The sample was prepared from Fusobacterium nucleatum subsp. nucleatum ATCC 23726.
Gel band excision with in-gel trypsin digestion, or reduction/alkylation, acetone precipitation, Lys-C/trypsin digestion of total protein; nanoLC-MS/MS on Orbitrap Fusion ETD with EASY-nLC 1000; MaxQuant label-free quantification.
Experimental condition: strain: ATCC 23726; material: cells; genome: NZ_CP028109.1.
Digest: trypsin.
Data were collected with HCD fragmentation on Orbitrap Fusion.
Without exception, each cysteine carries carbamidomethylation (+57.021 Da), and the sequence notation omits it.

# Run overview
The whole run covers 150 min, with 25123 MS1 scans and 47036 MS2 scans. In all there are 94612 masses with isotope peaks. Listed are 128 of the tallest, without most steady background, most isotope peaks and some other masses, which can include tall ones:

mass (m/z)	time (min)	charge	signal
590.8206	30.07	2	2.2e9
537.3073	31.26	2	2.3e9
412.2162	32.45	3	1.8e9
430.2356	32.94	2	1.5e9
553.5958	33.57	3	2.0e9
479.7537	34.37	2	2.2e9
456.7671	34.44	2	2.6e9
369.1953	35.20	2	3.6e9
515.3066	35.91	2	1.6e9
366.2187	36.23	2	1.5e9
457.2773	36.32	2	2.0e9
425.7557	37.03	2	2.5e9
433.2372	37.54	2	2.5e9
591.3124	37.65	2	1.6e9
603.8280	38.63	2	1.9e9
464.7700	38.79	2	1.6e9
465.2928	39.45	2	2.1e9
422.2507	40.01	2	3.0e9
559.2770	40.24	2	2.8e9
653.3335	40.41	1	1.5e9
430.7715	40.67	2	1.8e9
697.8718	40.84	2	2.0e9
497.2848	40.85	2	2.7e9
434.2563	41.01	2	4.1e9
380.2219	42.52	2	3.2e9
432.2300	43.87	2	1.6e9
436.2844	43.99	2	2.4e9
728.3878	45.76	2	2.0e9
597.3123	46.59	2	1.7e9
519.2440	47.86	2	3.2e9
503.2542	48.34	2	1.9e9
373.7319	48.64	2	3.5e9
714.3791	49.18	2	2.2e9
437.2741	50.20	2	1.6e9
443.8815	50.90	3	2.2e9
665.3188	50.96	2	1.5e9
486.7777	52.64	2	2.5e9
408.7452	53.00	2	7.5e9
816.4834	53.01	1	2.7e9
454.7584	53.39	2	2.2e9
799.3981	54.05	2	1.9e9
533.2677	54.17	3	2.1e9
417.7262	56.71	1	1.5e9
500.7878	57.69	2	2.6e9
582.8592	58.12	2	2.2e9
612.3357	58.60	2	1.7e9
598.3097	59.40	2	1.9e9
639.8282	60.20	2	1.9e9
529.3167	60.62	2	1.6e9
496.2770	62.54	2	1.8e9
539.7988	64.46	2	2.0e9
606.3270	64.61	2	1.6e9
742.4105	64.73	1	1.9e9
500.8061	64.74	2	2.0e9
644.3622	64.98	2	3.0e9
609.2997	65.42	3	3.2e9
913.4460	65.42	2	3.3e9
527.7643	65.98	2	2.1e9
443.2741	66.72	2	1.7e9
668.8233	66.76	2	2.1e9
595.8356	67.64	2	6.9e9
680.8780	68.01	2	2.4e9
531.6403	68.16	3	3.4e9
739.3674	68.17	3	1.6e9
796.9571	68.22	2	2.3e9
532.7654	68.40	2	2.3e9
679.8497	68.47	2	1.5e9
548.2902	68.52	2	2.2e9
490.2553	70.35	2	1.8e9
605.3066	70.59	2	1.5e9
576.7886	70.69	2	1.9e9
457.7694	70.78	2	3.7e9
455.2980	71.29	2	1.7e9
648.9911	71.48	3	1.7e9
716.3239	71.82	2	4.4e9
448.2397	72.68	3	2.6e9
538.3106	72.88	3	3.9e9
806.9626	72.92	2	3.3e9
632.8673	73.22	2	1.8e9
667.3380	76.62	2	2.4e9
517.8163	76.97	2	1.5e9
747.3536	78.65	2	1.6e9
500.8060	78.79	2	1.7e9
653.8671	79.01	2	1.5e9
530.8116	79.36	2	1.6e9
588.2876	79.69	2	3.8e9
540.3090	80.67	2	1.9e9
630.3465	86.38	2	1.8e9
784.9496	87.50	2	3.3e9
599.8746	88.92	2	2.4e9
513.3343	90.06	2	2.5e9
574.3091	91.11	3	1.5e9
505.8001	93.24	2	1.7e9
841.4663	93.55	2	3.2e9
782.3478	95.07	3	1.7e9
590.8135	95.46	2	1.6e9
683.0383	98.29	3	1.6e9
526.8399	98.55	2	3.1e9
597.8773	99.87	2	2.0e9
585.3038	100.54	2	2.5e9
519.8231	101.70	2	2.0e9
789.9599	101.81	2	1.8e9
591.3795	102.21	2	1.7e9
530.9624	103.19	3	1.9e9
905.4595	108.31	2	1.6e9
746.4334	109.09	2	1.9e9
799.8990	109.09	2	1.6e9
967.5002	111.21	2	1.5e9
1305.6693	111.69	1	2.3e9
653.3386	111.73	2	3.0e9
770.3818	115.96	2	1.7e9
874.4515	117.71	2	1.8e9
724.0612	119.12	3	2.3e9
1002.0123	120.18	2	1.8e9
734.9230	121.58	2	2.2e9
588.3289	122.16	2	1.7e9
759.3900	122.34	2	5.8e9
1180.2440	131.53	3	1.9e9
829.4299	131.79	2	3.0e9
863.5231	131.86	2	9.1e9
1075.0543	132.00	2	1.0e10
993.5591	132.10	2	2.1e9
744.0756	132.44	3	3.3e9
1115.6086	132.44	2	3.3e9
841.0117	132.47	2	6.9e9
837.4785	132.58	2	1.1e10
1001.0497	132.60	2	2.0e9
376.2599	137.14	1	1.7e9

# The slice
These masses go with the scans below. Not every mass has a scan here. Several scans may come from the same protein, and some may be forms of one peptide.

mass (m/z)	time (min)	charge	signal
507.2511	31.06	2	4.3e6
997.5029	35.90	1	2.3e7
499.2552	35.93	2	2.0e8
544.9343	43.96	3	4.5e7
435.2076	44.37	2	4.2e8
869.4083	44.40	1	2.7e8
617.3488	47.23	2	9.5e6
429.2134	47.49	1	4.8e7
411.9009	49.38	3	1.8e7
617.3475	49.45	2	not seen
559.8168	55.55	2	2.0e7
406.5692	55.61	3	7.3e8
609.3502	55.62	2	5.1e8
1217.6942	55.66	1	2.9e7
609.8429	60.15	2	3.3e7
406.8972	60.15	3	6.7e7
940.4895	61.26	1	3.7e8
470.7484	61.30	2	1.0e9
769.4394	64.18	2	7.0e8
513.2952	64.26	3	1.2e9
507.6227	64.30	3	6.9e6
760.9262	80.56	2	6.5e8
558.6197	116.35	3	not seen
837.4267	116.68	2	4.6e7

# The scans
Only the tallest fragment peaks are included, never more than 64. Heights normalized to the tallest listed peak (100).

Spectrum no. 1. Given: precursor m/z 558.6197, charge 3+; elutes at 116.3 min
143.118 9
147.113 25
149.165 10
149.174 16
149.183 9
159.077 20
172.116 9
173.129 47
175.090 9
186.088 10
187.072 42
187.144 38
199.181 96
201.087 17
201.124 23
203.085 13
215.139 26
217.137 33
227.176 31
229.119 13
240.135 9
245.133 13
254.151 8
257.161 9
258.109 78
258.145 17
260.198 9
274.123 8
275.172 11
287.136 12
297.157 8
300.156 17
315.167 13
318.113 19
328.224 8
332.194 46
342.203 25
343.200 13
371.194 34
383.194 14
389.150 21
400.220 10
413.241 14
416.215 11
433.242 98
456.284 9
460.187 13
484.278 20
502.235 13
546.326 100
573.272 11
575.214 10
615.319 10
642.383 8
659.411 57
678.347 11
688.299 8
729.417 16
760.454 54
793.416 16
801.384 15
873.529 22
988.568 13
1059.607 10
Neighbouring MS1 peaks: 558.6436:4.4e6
Putative peptide: SIAEGIFYSAM(+15.99)DLIK
How sure: 0.90
Protein: Small ribosomal subunit protein uS7 (rpsG, Q8RIM0)
Peak annotations: {"y1": 147.113, "a2": 173.129, "y3++": 187.144, "b2": 201.124, "b3-H2O": 254.151, "y2": 260.198, "b4-H2O": 383.194, "y6-CH4SO": 642.383, "y7-CH4SO": 729.417, "y7": 793.416}

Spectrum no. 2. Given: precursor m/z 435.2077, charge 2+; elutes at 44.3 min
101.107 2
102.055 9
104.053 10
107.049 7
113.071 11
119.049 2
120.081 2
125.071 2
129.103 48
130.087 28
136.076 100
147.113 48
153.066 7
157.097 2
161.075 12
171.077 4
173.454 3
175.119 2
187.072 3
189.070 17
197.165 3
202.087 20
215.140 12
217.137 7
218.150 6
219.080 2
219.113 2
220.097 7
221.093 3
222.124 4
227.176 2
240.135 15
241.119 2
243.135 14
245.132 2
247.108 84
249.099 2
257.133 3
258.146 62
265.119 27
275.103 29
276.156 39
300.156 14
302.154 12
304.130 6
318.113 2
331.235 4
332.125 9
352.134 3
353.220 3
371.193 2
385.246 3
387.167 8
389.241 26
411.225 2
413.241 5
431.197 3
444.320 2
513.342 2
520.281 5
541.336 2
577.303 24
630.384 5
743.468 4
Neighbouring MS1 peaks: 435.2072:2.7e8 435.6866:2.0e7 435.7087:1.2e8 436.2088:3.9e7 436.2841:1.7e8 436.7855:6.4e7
Putative peptide: EYGMIEK
How sure: 0.99
Protein: Small ribosomal subunit protein uS7 (rpsG, Q8RIM0)
Peak annotations: {"immonium K": 101.107, "a1": 102.055, "immonium M": 104.053, "y1-H2O": 129.103, "y1-NH3": 130.087, "immonium Y": 136.076, "y1": 147.113, "internal GM-CO": 161.075, "internal GM": 189.070, "internal IE-CO": 215.140, "internal MI-CO": 217.137, "internal YG": 221.093, "internal IE": 243.135, "internal MI": 245.132, "y2-H2O": 258.146, "a2": 265.119, "b2-H2O": 275.103, "y2": 276.156, "internal GMI": 302.154, "b3-H2O": 332.125, "internal YGM": 352.134, "y3": 389.241, "internal GMIE": 431.197, "y4": 520.281, "y5": 577.303}

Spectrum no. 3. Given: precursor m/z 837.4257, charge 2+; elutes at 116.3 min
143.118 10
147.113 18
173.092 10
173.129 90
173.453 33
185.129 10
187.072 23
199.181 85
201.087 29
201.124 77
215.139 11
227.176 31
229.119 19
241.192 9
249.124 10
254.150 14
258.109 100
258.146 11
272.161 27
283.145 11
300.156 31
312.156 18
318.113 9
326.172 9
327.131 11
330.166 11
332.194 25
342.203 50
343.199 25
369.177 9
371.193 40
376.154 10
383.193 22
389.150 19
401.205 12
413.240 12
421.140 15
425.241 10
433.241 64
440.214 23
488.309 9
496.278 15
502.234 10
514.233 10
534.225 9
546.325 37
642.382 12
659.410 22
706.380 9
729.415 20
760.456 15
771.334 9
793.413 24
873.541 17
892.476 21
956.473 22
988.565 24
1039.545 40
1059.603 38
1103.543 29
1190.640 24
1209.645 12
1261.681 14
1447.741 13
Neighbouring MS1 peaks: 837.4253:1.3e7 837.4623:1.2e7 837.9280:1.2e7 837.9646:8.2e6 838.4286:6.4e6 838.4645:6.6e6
The same neutral mass as scan 1, at another charge and at about the same time. Shared peaks include that scan's b2, y1 and y7.
Putative peptide: SIAEGIFYSAM(+15.99)DLIK
How sure: 0.99
Protein: Small ribosomal subunit protein uS7 (rpsG, Q8RIM0)
Peak annotations: {"y1": 147.113, "a2": 173.129, "b2": 201.124, "b3-H2O": 254.150, "internal AEG": 258.109, "b3": 272.161, "internal EGI": 300.156, "internal DLI": 342.203, "internal IAEG": 371.193, "internal M(+15.99)DL": 376.154, "b4-H2O": 383.193, "b4": 401.205, "internal SAM(+15.99)D": 421.140, "b5-H2O": 440.214, "y4": 488.309, "y6-CH4SO": 642.382, "y6": 706.380, "y7-CH4SO": 729.415, "y7": 793.413, "y8-CH4SO": 892.476, "y8": 956.473, "y9-CH4SO": 1039.545, "y9": 1103.543, "y11-CH4SO": 1209.645}

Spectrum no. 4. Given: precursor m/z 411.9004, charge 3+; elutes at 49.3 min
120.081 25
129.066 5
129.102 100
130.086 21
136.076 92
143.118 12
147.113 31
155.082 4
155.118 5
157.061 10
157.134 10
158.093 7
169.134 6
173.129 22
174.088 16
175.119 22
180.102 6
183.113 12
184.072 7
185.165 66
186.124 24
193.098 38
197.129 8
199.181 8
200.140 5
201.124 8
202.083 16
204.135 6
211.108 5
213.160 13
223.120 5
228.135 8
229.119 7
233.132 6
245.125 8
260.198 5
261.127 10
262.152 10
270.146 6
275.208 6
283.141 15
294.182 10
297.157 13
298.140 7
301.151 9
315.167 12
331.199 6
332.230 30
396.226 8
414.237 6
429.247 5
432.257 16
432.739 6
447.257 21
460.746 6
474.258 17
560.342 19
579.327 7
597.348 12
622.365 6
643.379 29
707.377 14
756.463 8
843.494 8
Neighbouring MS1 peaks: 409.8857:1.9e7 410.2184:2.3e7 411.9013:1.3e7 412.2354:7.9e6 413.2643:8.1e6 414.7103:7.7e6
Putative peptide: VINSIM(+15.99)LDGKK
How sure: 0.99
Protein: Small ribosomal subunit protein uS7 (rpsG, Q8RIM0)
Peak annotations: {"y1-H2O": 129.102, "y1-NH3": 130.086, "y1": 147.113, "a2": 185.165, "b2": 213.160, "y2": 275.208, "internal INS-H2O": 297.157, "internal DGK": 301.151, "internal INS": 315.167, "y3": 332.230, "b4-H2O": 396.226, "b4": 414.237, "y4-H2O": 429.247, "y4": 447.257, "y5": 560.342, "y6-CH4SO": 643.379, "y6": 707.377, "y7-CH4SO": 756.463, "y8-CH4SO": 843.494}

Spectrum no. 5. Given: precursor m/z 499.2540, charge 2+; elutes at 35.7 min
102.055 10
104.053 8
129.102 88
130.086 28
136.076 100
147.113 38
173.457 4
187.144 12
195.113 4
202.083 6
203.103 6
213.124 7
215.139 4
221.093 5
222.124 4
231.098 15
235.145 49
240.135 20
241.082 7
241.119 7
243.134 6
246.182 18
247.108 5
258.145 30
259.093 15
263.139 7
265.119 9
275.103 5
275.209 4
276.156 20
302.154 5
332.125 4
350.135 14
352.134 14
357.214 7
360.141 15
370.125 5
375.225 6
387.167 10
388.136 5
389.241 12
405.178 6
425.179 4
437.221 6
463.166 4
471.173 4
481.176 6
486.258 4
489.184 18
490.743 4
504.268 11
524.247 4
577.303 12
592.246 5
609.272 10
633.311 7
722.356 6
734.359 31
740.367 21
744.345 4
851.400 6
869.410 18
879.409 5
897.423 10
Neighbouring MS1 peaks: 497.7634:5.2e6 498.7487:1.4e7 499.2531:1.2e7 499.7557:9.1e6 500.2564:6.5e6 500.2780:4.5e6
Against scan 2, this peptide measures about 128.09 Da heavier. Shared peaks include scan 2's y1, y2, y3 and y5.
Putative peptide: KEYGMIEK
How sure: 0.99
Protein: Small ribosomal subunit protein uS7 (rpsG, Q8RIM0)
Peak annotations: {"immonium E": 102.055, "immonium M": 104.053, "y1-H2O": 129.102, "y1-NH3": 130.086, "immonium Y": 136.076, "y1": 147.113, "internal IE-CO": 215.139, "internal YG": 221.093, "b2-H2O": 240.135, "b2-NH3": 241.119, "internal IE": 243.134, "b2": 258.145, "y2": 276.156, "internal GMI": 302.154, "internal EYG-H2O": 332.125, "internal EYG": 350.135, "internal YGM": 352.134, "y3": 389.241, "internal EYGM": 481.176, "p-NH3++": 490.743, "y5": 577.303, "b5-NH3": 592.246, "b5": 609.272, "b6": 722.356, "y6": 740.367, "b7": 851.400, "y7": 869.410}
Likely also present: VYTEEEVK [z=2] - y2 246.182, b2 263.139, y3 375.225, y4 504.268, y5 633.311, y6 734.359, y7 897.423

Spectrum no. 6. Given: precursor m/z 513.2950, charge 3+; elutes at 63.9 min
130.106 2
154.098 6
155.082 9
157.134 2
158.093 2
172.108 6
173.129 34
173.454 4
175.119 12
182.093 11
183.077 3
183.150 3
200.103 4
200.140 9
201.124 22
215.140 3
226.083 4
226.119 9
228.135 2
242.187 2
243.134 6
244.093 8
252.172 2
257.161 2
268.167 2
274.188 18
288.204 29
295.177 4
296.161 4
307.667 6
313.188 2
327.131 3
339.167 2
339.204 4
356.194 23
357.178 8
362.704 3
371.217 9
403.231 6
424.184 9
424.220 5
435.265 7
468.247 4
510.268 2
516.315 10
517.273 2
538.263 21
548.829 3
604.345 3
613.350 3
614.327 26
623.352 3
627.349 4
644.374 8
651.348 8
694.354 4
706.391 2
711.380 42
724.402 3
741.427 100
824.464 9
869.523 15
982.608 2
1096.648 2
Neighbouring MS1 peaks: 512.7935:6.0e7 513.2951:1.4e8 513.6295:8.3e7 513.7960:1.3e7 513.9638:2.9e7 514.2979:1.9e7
Putative peptide: QALENIKPQIEVR
How sure: 0.99
Protein: Small ribosomal subunit protein uS7 (rpsG, Q8RIM0)
Peak annotations: {"y1-NH3": 158.093, "a2": 172.108, "y1": 175.119, "b2-H2O": 182.093, "b2-NH3": 183.077, "b2": 200.103, "internal NI-CO": 200.140, "internal LE-CO": 215.140, "internal EN-H2O": 226.083, "internal PQ": 226.119, "internal NI": 228.135, "internal IK": 242.187, "internal LE": 243.134, "internal EN": 244.093, "y2-NH3": 257.161, "y2": 274.188, "b3-H2O": 295.177, "b3-NH3": 296.161, "b3": 313.188, "internal LEN-H2O": 339.167, "internal PQI": 339.204, "internal LEN": 357.178, "y6-NH3++": 362.704, "y6++": 371.217, "y3": 403.231, "b4-H2O": 424.220, "y7++": 435.265, "internal PQIE": 468.247, "y4": 516.315, "b5-H2O": 538.263, "y9++": 548.829, "y10-H2O++": 604.345, "y10++": 613.350, "y5-NH3": 627.349, "y5": 644.374, "b6-H2O": 651.348, "y6-NH3": 724.402, "y6": 741.427, "y7": 869.523, "y8": 982.608, "y9": 1096.648}
Likely also present: SILPPNDIR [z=2] - b2 201.124, y2 288.204, y4 517.273, y5 614.327, y6 711.380, y7 824.464

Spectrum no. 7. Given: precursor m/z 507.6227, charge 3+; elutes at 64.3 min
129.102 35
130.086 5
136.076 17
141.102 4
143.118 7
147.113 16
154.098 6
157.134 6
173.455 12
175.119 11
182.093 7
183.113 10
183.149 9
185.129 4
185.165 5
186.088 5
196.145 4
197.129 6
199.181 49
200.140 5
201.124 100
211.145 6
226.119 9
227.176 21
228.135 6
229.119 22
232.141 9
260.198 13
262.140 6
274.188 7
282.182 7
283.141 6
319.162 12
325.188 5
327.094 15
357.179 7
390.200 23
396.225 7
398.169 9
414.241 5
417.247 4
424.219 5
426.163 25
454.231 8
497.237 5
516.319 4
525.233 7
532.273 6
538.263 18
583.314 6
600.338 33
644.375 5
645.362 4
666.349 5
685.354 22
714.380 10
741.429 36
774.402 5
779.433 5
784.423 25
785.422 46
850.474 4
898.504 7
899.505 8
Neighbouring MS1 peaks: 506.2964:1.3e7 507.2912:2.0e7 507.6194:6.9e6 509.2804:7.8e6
Against scan 6, this peptide measures about 17.02 Da lighter. The peaks in common include scan 6's y1, y2, y4, y5 and y6.
Putative peptide: (-17.03)-QALENIKPQIEVR
How sure: 0.65
Protein: Small ribosomal subunit protein uS7 (rpsG, Q8RIM0), if the peptide is right
Peak annotations: {"y1": 175.119, "y2": 274.188, "y4": 516.319, "y5": 644.375, "y6": 741.429}

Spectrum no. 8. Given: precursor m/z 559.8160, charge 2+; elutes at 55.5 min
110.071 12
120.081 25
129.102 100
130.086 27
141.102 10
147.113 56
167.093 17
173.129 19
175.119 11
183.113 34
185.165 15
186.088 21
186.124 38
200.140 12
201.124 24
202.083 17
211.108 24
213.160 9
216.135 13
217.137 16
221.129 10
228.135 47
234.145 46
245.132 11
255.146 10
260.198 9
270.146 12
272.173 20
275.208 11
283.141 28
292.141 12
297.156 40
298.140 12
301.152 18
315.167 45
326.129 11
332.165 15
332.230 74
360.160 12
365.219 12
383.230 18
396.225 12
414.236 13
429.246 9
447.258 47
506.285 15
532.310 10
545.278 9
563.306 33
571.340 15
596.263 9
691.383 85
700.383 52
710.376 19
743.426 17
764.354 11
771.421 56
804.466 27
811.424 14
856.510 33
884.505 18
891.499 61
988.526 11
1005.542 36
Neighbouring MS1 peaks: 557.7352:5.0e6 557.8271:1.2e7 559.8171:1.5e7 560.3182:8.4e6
Relative to scan 4, this peptide measures about 115.06 Da lighter. Recurring here: scan 4's y1, y2, y3 and y4.
Putative peptide: INSIMLDGKK
How sure: 0.99
Protein: Small ribosomal subunit protein uS7 (rpsG, Q8RIM0)
Peak annotations: {"y1-H2O": 129.102, "y1-NH3": 130.086, "y1": 147.113, "a2": 200.140, "b2-NH3": 211.108, "b2": 228.135, "y2": 275.208, "b3-H2O": 297.156, "b3-NH3": 298.140, "internal DGK": 301.152, "b3": 315.167, "internal SIM": 332.165, "y3": 332.230, "internal MLD": 360.160, "internal LDGK": 414.236, "y4-H2O": 429.246, "y4": 447.258, "y6": 691.383, "y7": 804.466, "y8": 891.499, "y9": 1005.542}

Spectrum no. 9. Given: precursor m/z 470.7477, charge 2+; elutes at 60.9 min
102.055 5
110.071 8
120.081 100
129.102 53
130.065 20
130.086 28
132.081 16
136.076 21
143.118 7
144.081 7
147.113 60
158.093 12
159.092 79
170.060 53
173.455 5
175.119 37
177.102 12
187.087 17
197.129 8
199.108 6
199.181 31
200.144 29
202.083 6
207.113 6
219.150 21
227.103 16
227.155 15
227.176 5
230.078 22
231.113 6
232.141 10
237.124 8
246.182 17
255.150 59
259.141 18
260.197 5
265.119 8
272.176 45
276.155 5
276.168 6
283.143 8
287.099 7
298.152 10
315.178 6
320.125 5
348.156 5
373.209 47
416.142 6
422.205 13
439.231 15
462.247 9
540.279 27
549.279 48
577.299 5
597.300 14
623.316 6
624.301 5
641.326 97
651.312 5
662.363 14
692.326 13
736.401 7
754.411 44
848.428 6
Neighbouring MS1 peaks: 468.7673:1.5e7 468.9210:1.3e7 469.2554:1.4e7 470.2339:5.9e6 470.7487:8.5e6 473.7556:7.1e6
Putative peptide: WLTTYTR
How sure: 0.99
Protein: Small ribosomal subunit protein uS7 (rpsG, Q8RIM0)
Peak annotations: {"immonium Y": 136.076, "y1-NH3": 158.093, "immonium W": 159.092, "y1": 175.119, "y2-NH3": 259.141, "a2": 272.176, "y2": 276.168, "y3-NH3": 422.205, "y3": 439.231, "y4": 540.279, "y5-H2O": 623.316, "y5-NH3": 624.301, "y5": 641.326, "y6-H2O": 736.401, "y6": 754.411}

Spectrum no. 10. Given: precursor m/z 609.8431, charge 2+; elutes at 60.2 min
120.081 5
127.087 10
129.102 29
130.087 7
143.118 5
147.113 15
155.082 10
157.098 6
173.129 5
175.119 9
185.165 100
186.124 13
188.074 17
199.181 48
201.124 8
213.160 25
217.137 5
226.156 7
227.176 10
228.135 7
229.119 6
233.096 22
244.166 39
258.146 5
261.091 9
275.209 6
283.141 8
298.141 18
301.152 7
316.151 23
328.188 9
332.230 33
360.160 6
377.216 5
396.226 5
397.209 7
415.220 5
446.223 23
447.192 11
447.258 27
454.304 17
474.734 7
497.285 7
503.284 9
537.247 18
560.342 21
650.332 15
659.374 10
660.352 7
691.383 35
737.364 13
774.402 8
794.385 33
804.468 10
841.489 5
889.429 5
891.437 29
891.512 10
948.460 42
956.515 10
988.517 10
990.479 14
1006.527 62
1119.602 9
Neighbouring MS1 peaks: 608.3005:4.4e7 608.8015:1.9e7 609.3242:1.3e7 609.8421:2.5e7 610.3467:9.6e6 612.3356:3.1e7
Against scan 4, this peptide measures about 15.01 Da lighter. Shared peaks include that scan's b2, y1, y2, y3, y4 and y5.
Putative peptide: VIN(+0.98)SIMLDGKK
How sure: 0.99
Protein: Small ribosomal subunit protein uS7 (rpsG, Q8RIM0)
Peak annotations: {"y1-H2O": 129.102, "y1-NH3": 130.087, "y1": 147.113, "a2": 185.165, "b2": 213.160, "y2": 275.209, "internal IN(+0.98)S-H2O": 298.141, "internal DGK": 301.152, "internal IN(+0.98)S": 316.151, "b3": 328.188, "y3": 332.230, "internal MLD": 360.160, "b4-H2O": 397.209, "b4": 415.220, "internal N(+0.98)SIM": 447.192, "y4": 447.258, "y5": 560.342, "y6": 691.383, "y7": 804.468, "y9-H2O": 988.517, "y9": 1006.527, "y10": 1119.602}

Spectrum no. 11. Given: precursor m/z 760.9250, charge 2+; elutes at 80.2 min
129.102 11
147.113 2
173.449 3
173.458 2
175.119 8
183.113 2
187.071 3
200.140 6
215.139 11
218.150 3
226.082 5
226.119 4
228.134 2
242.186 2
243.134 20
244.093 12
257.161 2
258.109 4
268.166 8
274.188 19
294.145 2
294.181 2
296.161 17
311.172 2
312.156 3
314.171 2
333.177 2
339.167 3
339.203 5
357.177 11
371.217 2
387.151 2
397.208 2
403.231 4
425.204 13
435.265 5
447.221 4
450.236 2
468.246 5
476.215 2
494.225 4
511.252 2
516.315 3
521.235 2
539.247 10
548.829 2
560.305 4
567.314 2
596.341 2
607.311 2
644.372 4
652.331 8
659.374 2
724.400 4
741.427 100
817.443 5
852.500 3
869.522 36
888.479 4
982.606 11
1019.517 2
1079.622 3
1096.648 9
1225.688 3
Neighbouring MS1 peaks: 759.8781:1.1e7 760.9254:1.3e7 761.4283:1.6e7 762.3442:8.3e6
Against scan 6, this peptide measures about 17.03 Da lighter. The peaks in common include scan 6's y5, y6, y6++, y7, y7++, y8, y9 and y9++. Moved by the same mass: that scan's b3 to 296.161.
Putative peptide: (-17.03)-QALENIKPQIEVR
How sure: 0.99
Protein: Small ribosomal subunit protein uS7 (rpsG, Q8RIM0)
Peak annotations: {"y1": 175.119, "internal NI-CO": 200.140, "internal EN-H2O": 226.082, "internal PQ": 226.119, "internal NI": 228.134, "internal IK": 242.186, "internal EN": 244.093, "y2-NH3": 257.161, "a3": 268.166, "y2": 274.188, "b3": 296.161, "internal LEN-H2O": 339.167, "internal PQI": 339.203, "internal LEN": 357.177, "y6++": 371.217, "a4": 397.208, "y3": 403.231, "b4": 425.204, "y7++": 435.265, "internal PQIE": 468.246, "a5": 511.252, "y4": 516.315, "b5-H2O": 521.235, "b5": 539.247, "y9++": 548.829, "internal PQIEV": 567.314, "y5": 644.372, "b6": 652.331, "y6-NH3": 724.400, "y6": 741.427, "y7-NH3": 852.500, "y7": 869.522, "y8": 982.606, "y9-NH3": 1079.622, "y9": 1096.648, "y10": 1225.688}
Likely also present: IEAGEMAGTVLNDAK [z=2] - y1 147.113, y2 218.150, b2 243.134, b3 314.171, y3 333.177, y4 447.221, y5 560.305, y6 659.374, y8 817.443, y9 888.479, y10 1019.517

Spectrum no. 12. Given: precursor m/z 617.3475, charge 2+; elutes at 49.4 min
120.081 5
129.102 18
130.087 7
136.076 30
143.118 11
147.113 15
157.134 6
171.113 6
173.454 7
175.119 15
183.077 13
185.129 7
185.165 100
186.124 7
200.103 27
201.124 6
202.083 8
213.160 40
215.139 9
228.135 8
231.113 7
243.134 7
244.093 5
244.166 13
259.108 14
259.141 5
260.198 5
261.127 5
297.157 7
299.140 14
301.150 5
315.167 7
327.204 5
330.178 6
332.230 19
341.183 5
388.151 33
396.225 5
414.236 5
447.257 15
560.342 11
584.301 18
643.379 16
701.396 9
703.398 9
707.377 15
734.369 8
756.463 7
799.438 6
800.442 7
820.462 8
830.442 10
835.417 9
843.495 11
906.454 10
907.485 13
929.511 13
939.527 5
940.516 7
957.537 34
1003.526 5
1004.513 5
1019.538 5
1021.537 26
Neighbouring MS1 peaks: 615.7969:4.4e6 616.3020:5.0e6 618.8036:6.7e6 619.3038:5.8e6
The same neutral mass as scan 4, in a different charge state and at about the same time. The peaks in common include scan 4's b2, b4, y1, y3, y4, y5 and y6.
Putative peptide: VINSIM(+15.99)LDGKK
How sure: 0.99
Protein: Small ribosomal subunit protein uS7 (rpsG, Q8RIM0)
Peak annotations: {"y1-H2O": 129.102, "y1-NH3": 130.087, "y1": 147.113, "a2": 185.165, "b2": 213.160, "internal INS-H2O": 297.157, "internal DGK": 301.150, "internal INS": 315.167, "b3": 327.204, "y3": 332.230, "b4-H2O": 396.225, "b4": 414.236, "y4": 447.257, "y5": 560.342, "y6-CH4SO": 643.379, "y6": 707.377, "y7-CH4SO": 756.463, "y7": 820.462, "y8-CH4SO": 843.495, "y8": 907.485, "y9-CH4SO": 957.537, "y9-H2O": 1003.526, "y9-NH3": 1004.513, "y9": 1021.537}

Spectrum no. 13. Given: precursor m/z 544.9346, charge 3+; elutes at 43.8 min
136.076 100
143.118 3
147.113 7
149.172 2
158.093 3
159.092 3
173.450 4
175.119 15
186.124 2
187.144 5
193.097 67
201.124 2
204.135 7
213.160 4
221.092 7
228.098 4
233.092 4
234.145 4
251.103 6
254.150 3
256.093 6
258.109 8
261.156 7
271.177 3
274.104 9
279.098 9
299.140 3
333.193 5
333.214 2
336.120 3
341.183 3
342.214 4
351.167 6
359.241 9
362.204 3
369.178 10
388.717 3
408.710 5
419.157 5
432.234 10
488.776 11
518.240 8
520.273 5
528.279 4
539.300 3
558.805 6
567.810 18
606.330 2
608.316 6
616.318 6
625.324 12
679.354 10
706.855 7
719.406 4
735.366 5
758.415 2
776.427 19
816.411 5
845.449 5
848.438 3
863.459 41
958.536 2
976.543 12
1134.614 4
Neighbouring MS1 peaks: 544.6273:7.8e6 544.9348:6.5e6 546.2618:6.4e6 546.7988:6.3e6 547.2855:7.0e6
Putative peptide: no peptide assigned

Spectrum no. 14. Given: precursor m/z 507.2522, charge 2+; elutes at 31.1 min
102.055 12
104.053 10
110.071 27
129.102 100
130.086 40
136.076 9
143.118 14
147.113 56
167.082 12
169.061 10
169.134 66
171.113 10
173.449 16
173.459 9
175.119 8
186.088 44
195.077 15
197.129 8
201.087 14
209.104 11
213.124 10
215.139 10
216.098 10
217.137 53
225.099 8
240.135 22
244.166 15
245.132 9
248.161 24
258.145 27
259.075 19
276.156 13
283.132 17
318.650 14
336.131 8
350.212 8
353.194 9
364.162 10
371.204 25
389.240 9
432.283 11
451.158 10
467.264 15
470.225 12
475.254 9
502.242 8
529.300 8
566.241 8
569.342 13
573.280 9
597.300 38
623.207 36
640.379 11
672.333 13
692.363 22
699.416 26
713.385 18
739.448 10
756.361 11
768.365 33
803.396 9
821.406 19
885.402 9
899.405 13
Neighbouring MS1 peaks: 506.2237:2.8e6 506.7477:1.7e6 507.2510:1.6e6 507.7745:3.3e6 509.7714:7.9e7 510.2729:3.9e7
Against scan 5, the neutral mass is about 16.00 Da heavier. The peaks in common include scan 5's b2, y1, y2 and y3. Moved by the same mass: scan 5's y6 to 756.361, y7 to 885.402.
Putative peptide: KEYGM(+15.99)IEK
How sure: 0.99
Protein: Small ribosomal subunit protein uS7 (rpsG, Q8RIM0)
Peak annotations: {"immonium E": 102.055, "immonium M": 104.053, "y1-H2O": 129.102, "y1-NH3": 130.086, "immonium Y": 136.076, "y1": 147.113, "b2-H2O": 240.135, "b2": 258.145, "y2": 276.156, "y3": 389.240, "p-CH4SO++": 475.254, "y5-CH4SO": 529.300, "y6-CH4SO": 692.363, "y6": 756.361, "b7-CH4SO": 803.396, "y7-CH4SO": 821.406, "y7": 885.402}

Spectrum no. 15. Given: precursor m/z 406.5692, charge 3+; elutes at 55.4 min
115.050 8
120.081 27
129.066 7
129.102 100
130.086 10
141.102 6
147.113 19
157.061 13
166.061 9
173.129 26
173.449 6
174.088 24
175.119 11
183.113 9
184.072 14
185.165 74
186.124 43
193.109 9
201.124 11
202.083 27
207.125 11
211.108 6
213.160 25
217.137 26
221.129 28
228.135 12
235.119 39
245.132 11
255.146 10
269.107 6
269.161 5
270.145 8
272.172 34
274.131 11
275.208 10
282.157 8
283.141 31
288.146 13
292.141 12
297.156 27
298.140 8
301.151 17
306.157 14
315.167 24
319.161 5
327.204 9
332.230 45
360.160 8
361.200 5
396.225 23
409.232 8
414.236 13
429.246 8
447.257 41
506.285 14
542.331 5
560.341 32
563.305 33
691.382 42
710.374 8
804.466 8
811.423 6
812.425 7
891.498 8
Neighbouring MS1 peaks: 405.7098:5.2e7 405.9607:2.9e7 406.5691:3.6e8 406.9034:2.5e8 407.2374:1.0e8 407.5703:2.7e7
Compared with scan 10, this peptide measures about 0.99 Da lighter. The peaks in common include that scan's b2, y1, y2, y3, y4, y5, y6 and y7. Shifted by that mass: that scan's b3 to 327.204, b4 to 414.236.
Putative peptide: VINSIMLDGKK
How sure: 0.99
Protein: Small ribosomal subunit protein uS7 (rpsG, Q8RIM0)
Peak annotations: {"y1-H2O": 129.102, "y1-NH3": 130.086, "y1": 147.113, "a2": 185.165, "b2": 213.160, "y2": 275.208, "internal INS-H2O": 297.156, "internal DGK": 301.151, "internal INS": 315.167, "b3": 327.204, "y3": 332.230, "internal MLD": 360.160, "b4-H2O": 396.225, "b4": 414.236, "y4-H2O": 429.246, "y4": 447.257, "y5-H2O": 542.331, "y5": 560.341, "y6": 691.382, "y7": 804.466, "y8": 891.498}

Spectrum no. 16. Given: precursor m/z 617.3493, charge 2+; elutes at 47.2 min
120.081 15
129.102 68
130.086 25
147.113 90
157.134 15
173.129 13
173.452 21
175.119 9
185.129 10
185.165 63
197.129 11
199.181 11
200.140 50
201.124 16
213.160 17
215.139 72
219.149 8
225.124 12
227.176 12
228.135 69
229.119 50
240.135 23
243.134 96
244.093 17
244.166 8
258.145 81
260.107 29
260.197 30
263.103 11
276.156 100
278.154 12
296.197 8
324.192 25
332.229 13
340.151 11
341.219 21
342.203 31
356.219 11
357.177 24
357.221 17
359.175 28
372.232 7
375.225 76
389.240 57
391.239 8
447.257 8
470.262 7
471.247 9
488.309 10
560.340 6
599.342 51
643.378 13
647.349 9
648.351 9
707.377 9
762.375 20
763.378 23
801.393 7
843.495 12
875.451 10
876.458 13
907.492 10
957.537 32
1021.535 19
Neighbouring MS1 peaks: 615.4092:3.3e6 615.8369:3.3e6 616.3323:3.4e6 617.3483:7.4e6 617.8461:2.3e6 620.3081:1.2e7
The same precursor as scan 12, but 2 min earlier. The peaks in common include scan 12's b2, y1, y3, y4, y5, y6, y8 and y9.
Putative peptide: VINSIM(+15.99)LDGKK
How sure: 0.99
Protein: Small ribosomal subunit protein uS7 (rpsG, Q8RIM0)
Peak annotations: {"y1-H2O": 129.102, "y1-NH3": 130.086, "y1": 147.113, "a2": 185.165, "b2": 213.160, "y3": 332.229, "y4": 447.257, "y5": 560.340, "y6-CH4SO": 643.378, "y6": 707.377, "y8-CH4SO": 843.495, "y8": 907.492, "y9-CH4SO": 957.537, "y9": 1021.535}

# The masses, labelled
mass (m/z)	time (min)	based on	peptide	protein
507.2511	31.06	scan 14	KEYGM(+15.99)IEK	rpsG
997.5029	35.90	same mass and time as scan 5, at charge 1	KEYGMIEK	rpsG
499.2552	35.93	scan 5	KEYGMIEK	rpsG
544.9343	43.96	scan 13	unknown	-
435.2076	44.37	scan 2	EYGMIEK	rpsG
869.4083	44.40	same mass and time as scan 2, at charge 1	EYGMIEK	rpsG
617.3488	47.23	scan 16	VINSIM(+15.99)LDGKK	rpsG
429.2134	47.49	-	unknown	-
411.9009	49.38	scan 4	VINSIM(+15.99)LDGKK	rpsG
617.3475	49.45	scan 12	VINSIM(+15.99)LDGKK	rpsG
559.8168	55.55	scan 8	INSIMLDGKK	rpsG
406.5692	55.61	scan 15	VINSIMLDGKK	rpsG
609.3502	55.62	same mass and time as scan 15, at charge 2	VINSIMLDGKK	rpsG
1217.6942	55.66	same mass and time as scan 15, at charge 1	VINSIMLDGKK	rpsG
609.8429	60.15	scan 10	VIN(+0.98)SIMLDGKK	rpsG
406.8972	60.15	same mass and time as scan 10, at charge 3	VIN(+0.98)SIMLDGKK	rpsG
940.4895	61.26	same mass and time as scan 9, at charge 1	WLTTYTR	rpsG
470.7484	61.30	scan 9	WLTTYTR	rpsG
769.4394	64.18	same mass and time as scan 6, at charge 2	QALENIKPQIEVR	rpsG
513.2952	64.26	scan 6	QALENIKPQIEVR	rpsG
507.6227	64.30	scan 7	(-17.03)-QALENIKPQIEVR (uncertain)	rpsG, if the peptide is right
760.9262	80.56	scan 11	(-17.03)-QALENIKPQIEVR	rpsG
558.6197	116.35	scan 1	SIAEGIFYSAM(+15.99)DLIK	rpsG
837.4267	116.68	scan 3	SIAEGIFYSAM(+15.99)DLIK	rpsG

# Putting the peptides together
- Scans 1, 2, 3, 4, 5, 6, 8, 9, 10, 11, 12, 14, 15 and 16: 7 peptides of Small ribosomal subunit protein uS7 (rpsG, Q8RIM0). These scans cover residues 26-51, 64-76, 103-109 and 112-119 of its 156 residues. Scan 7 may belong here too.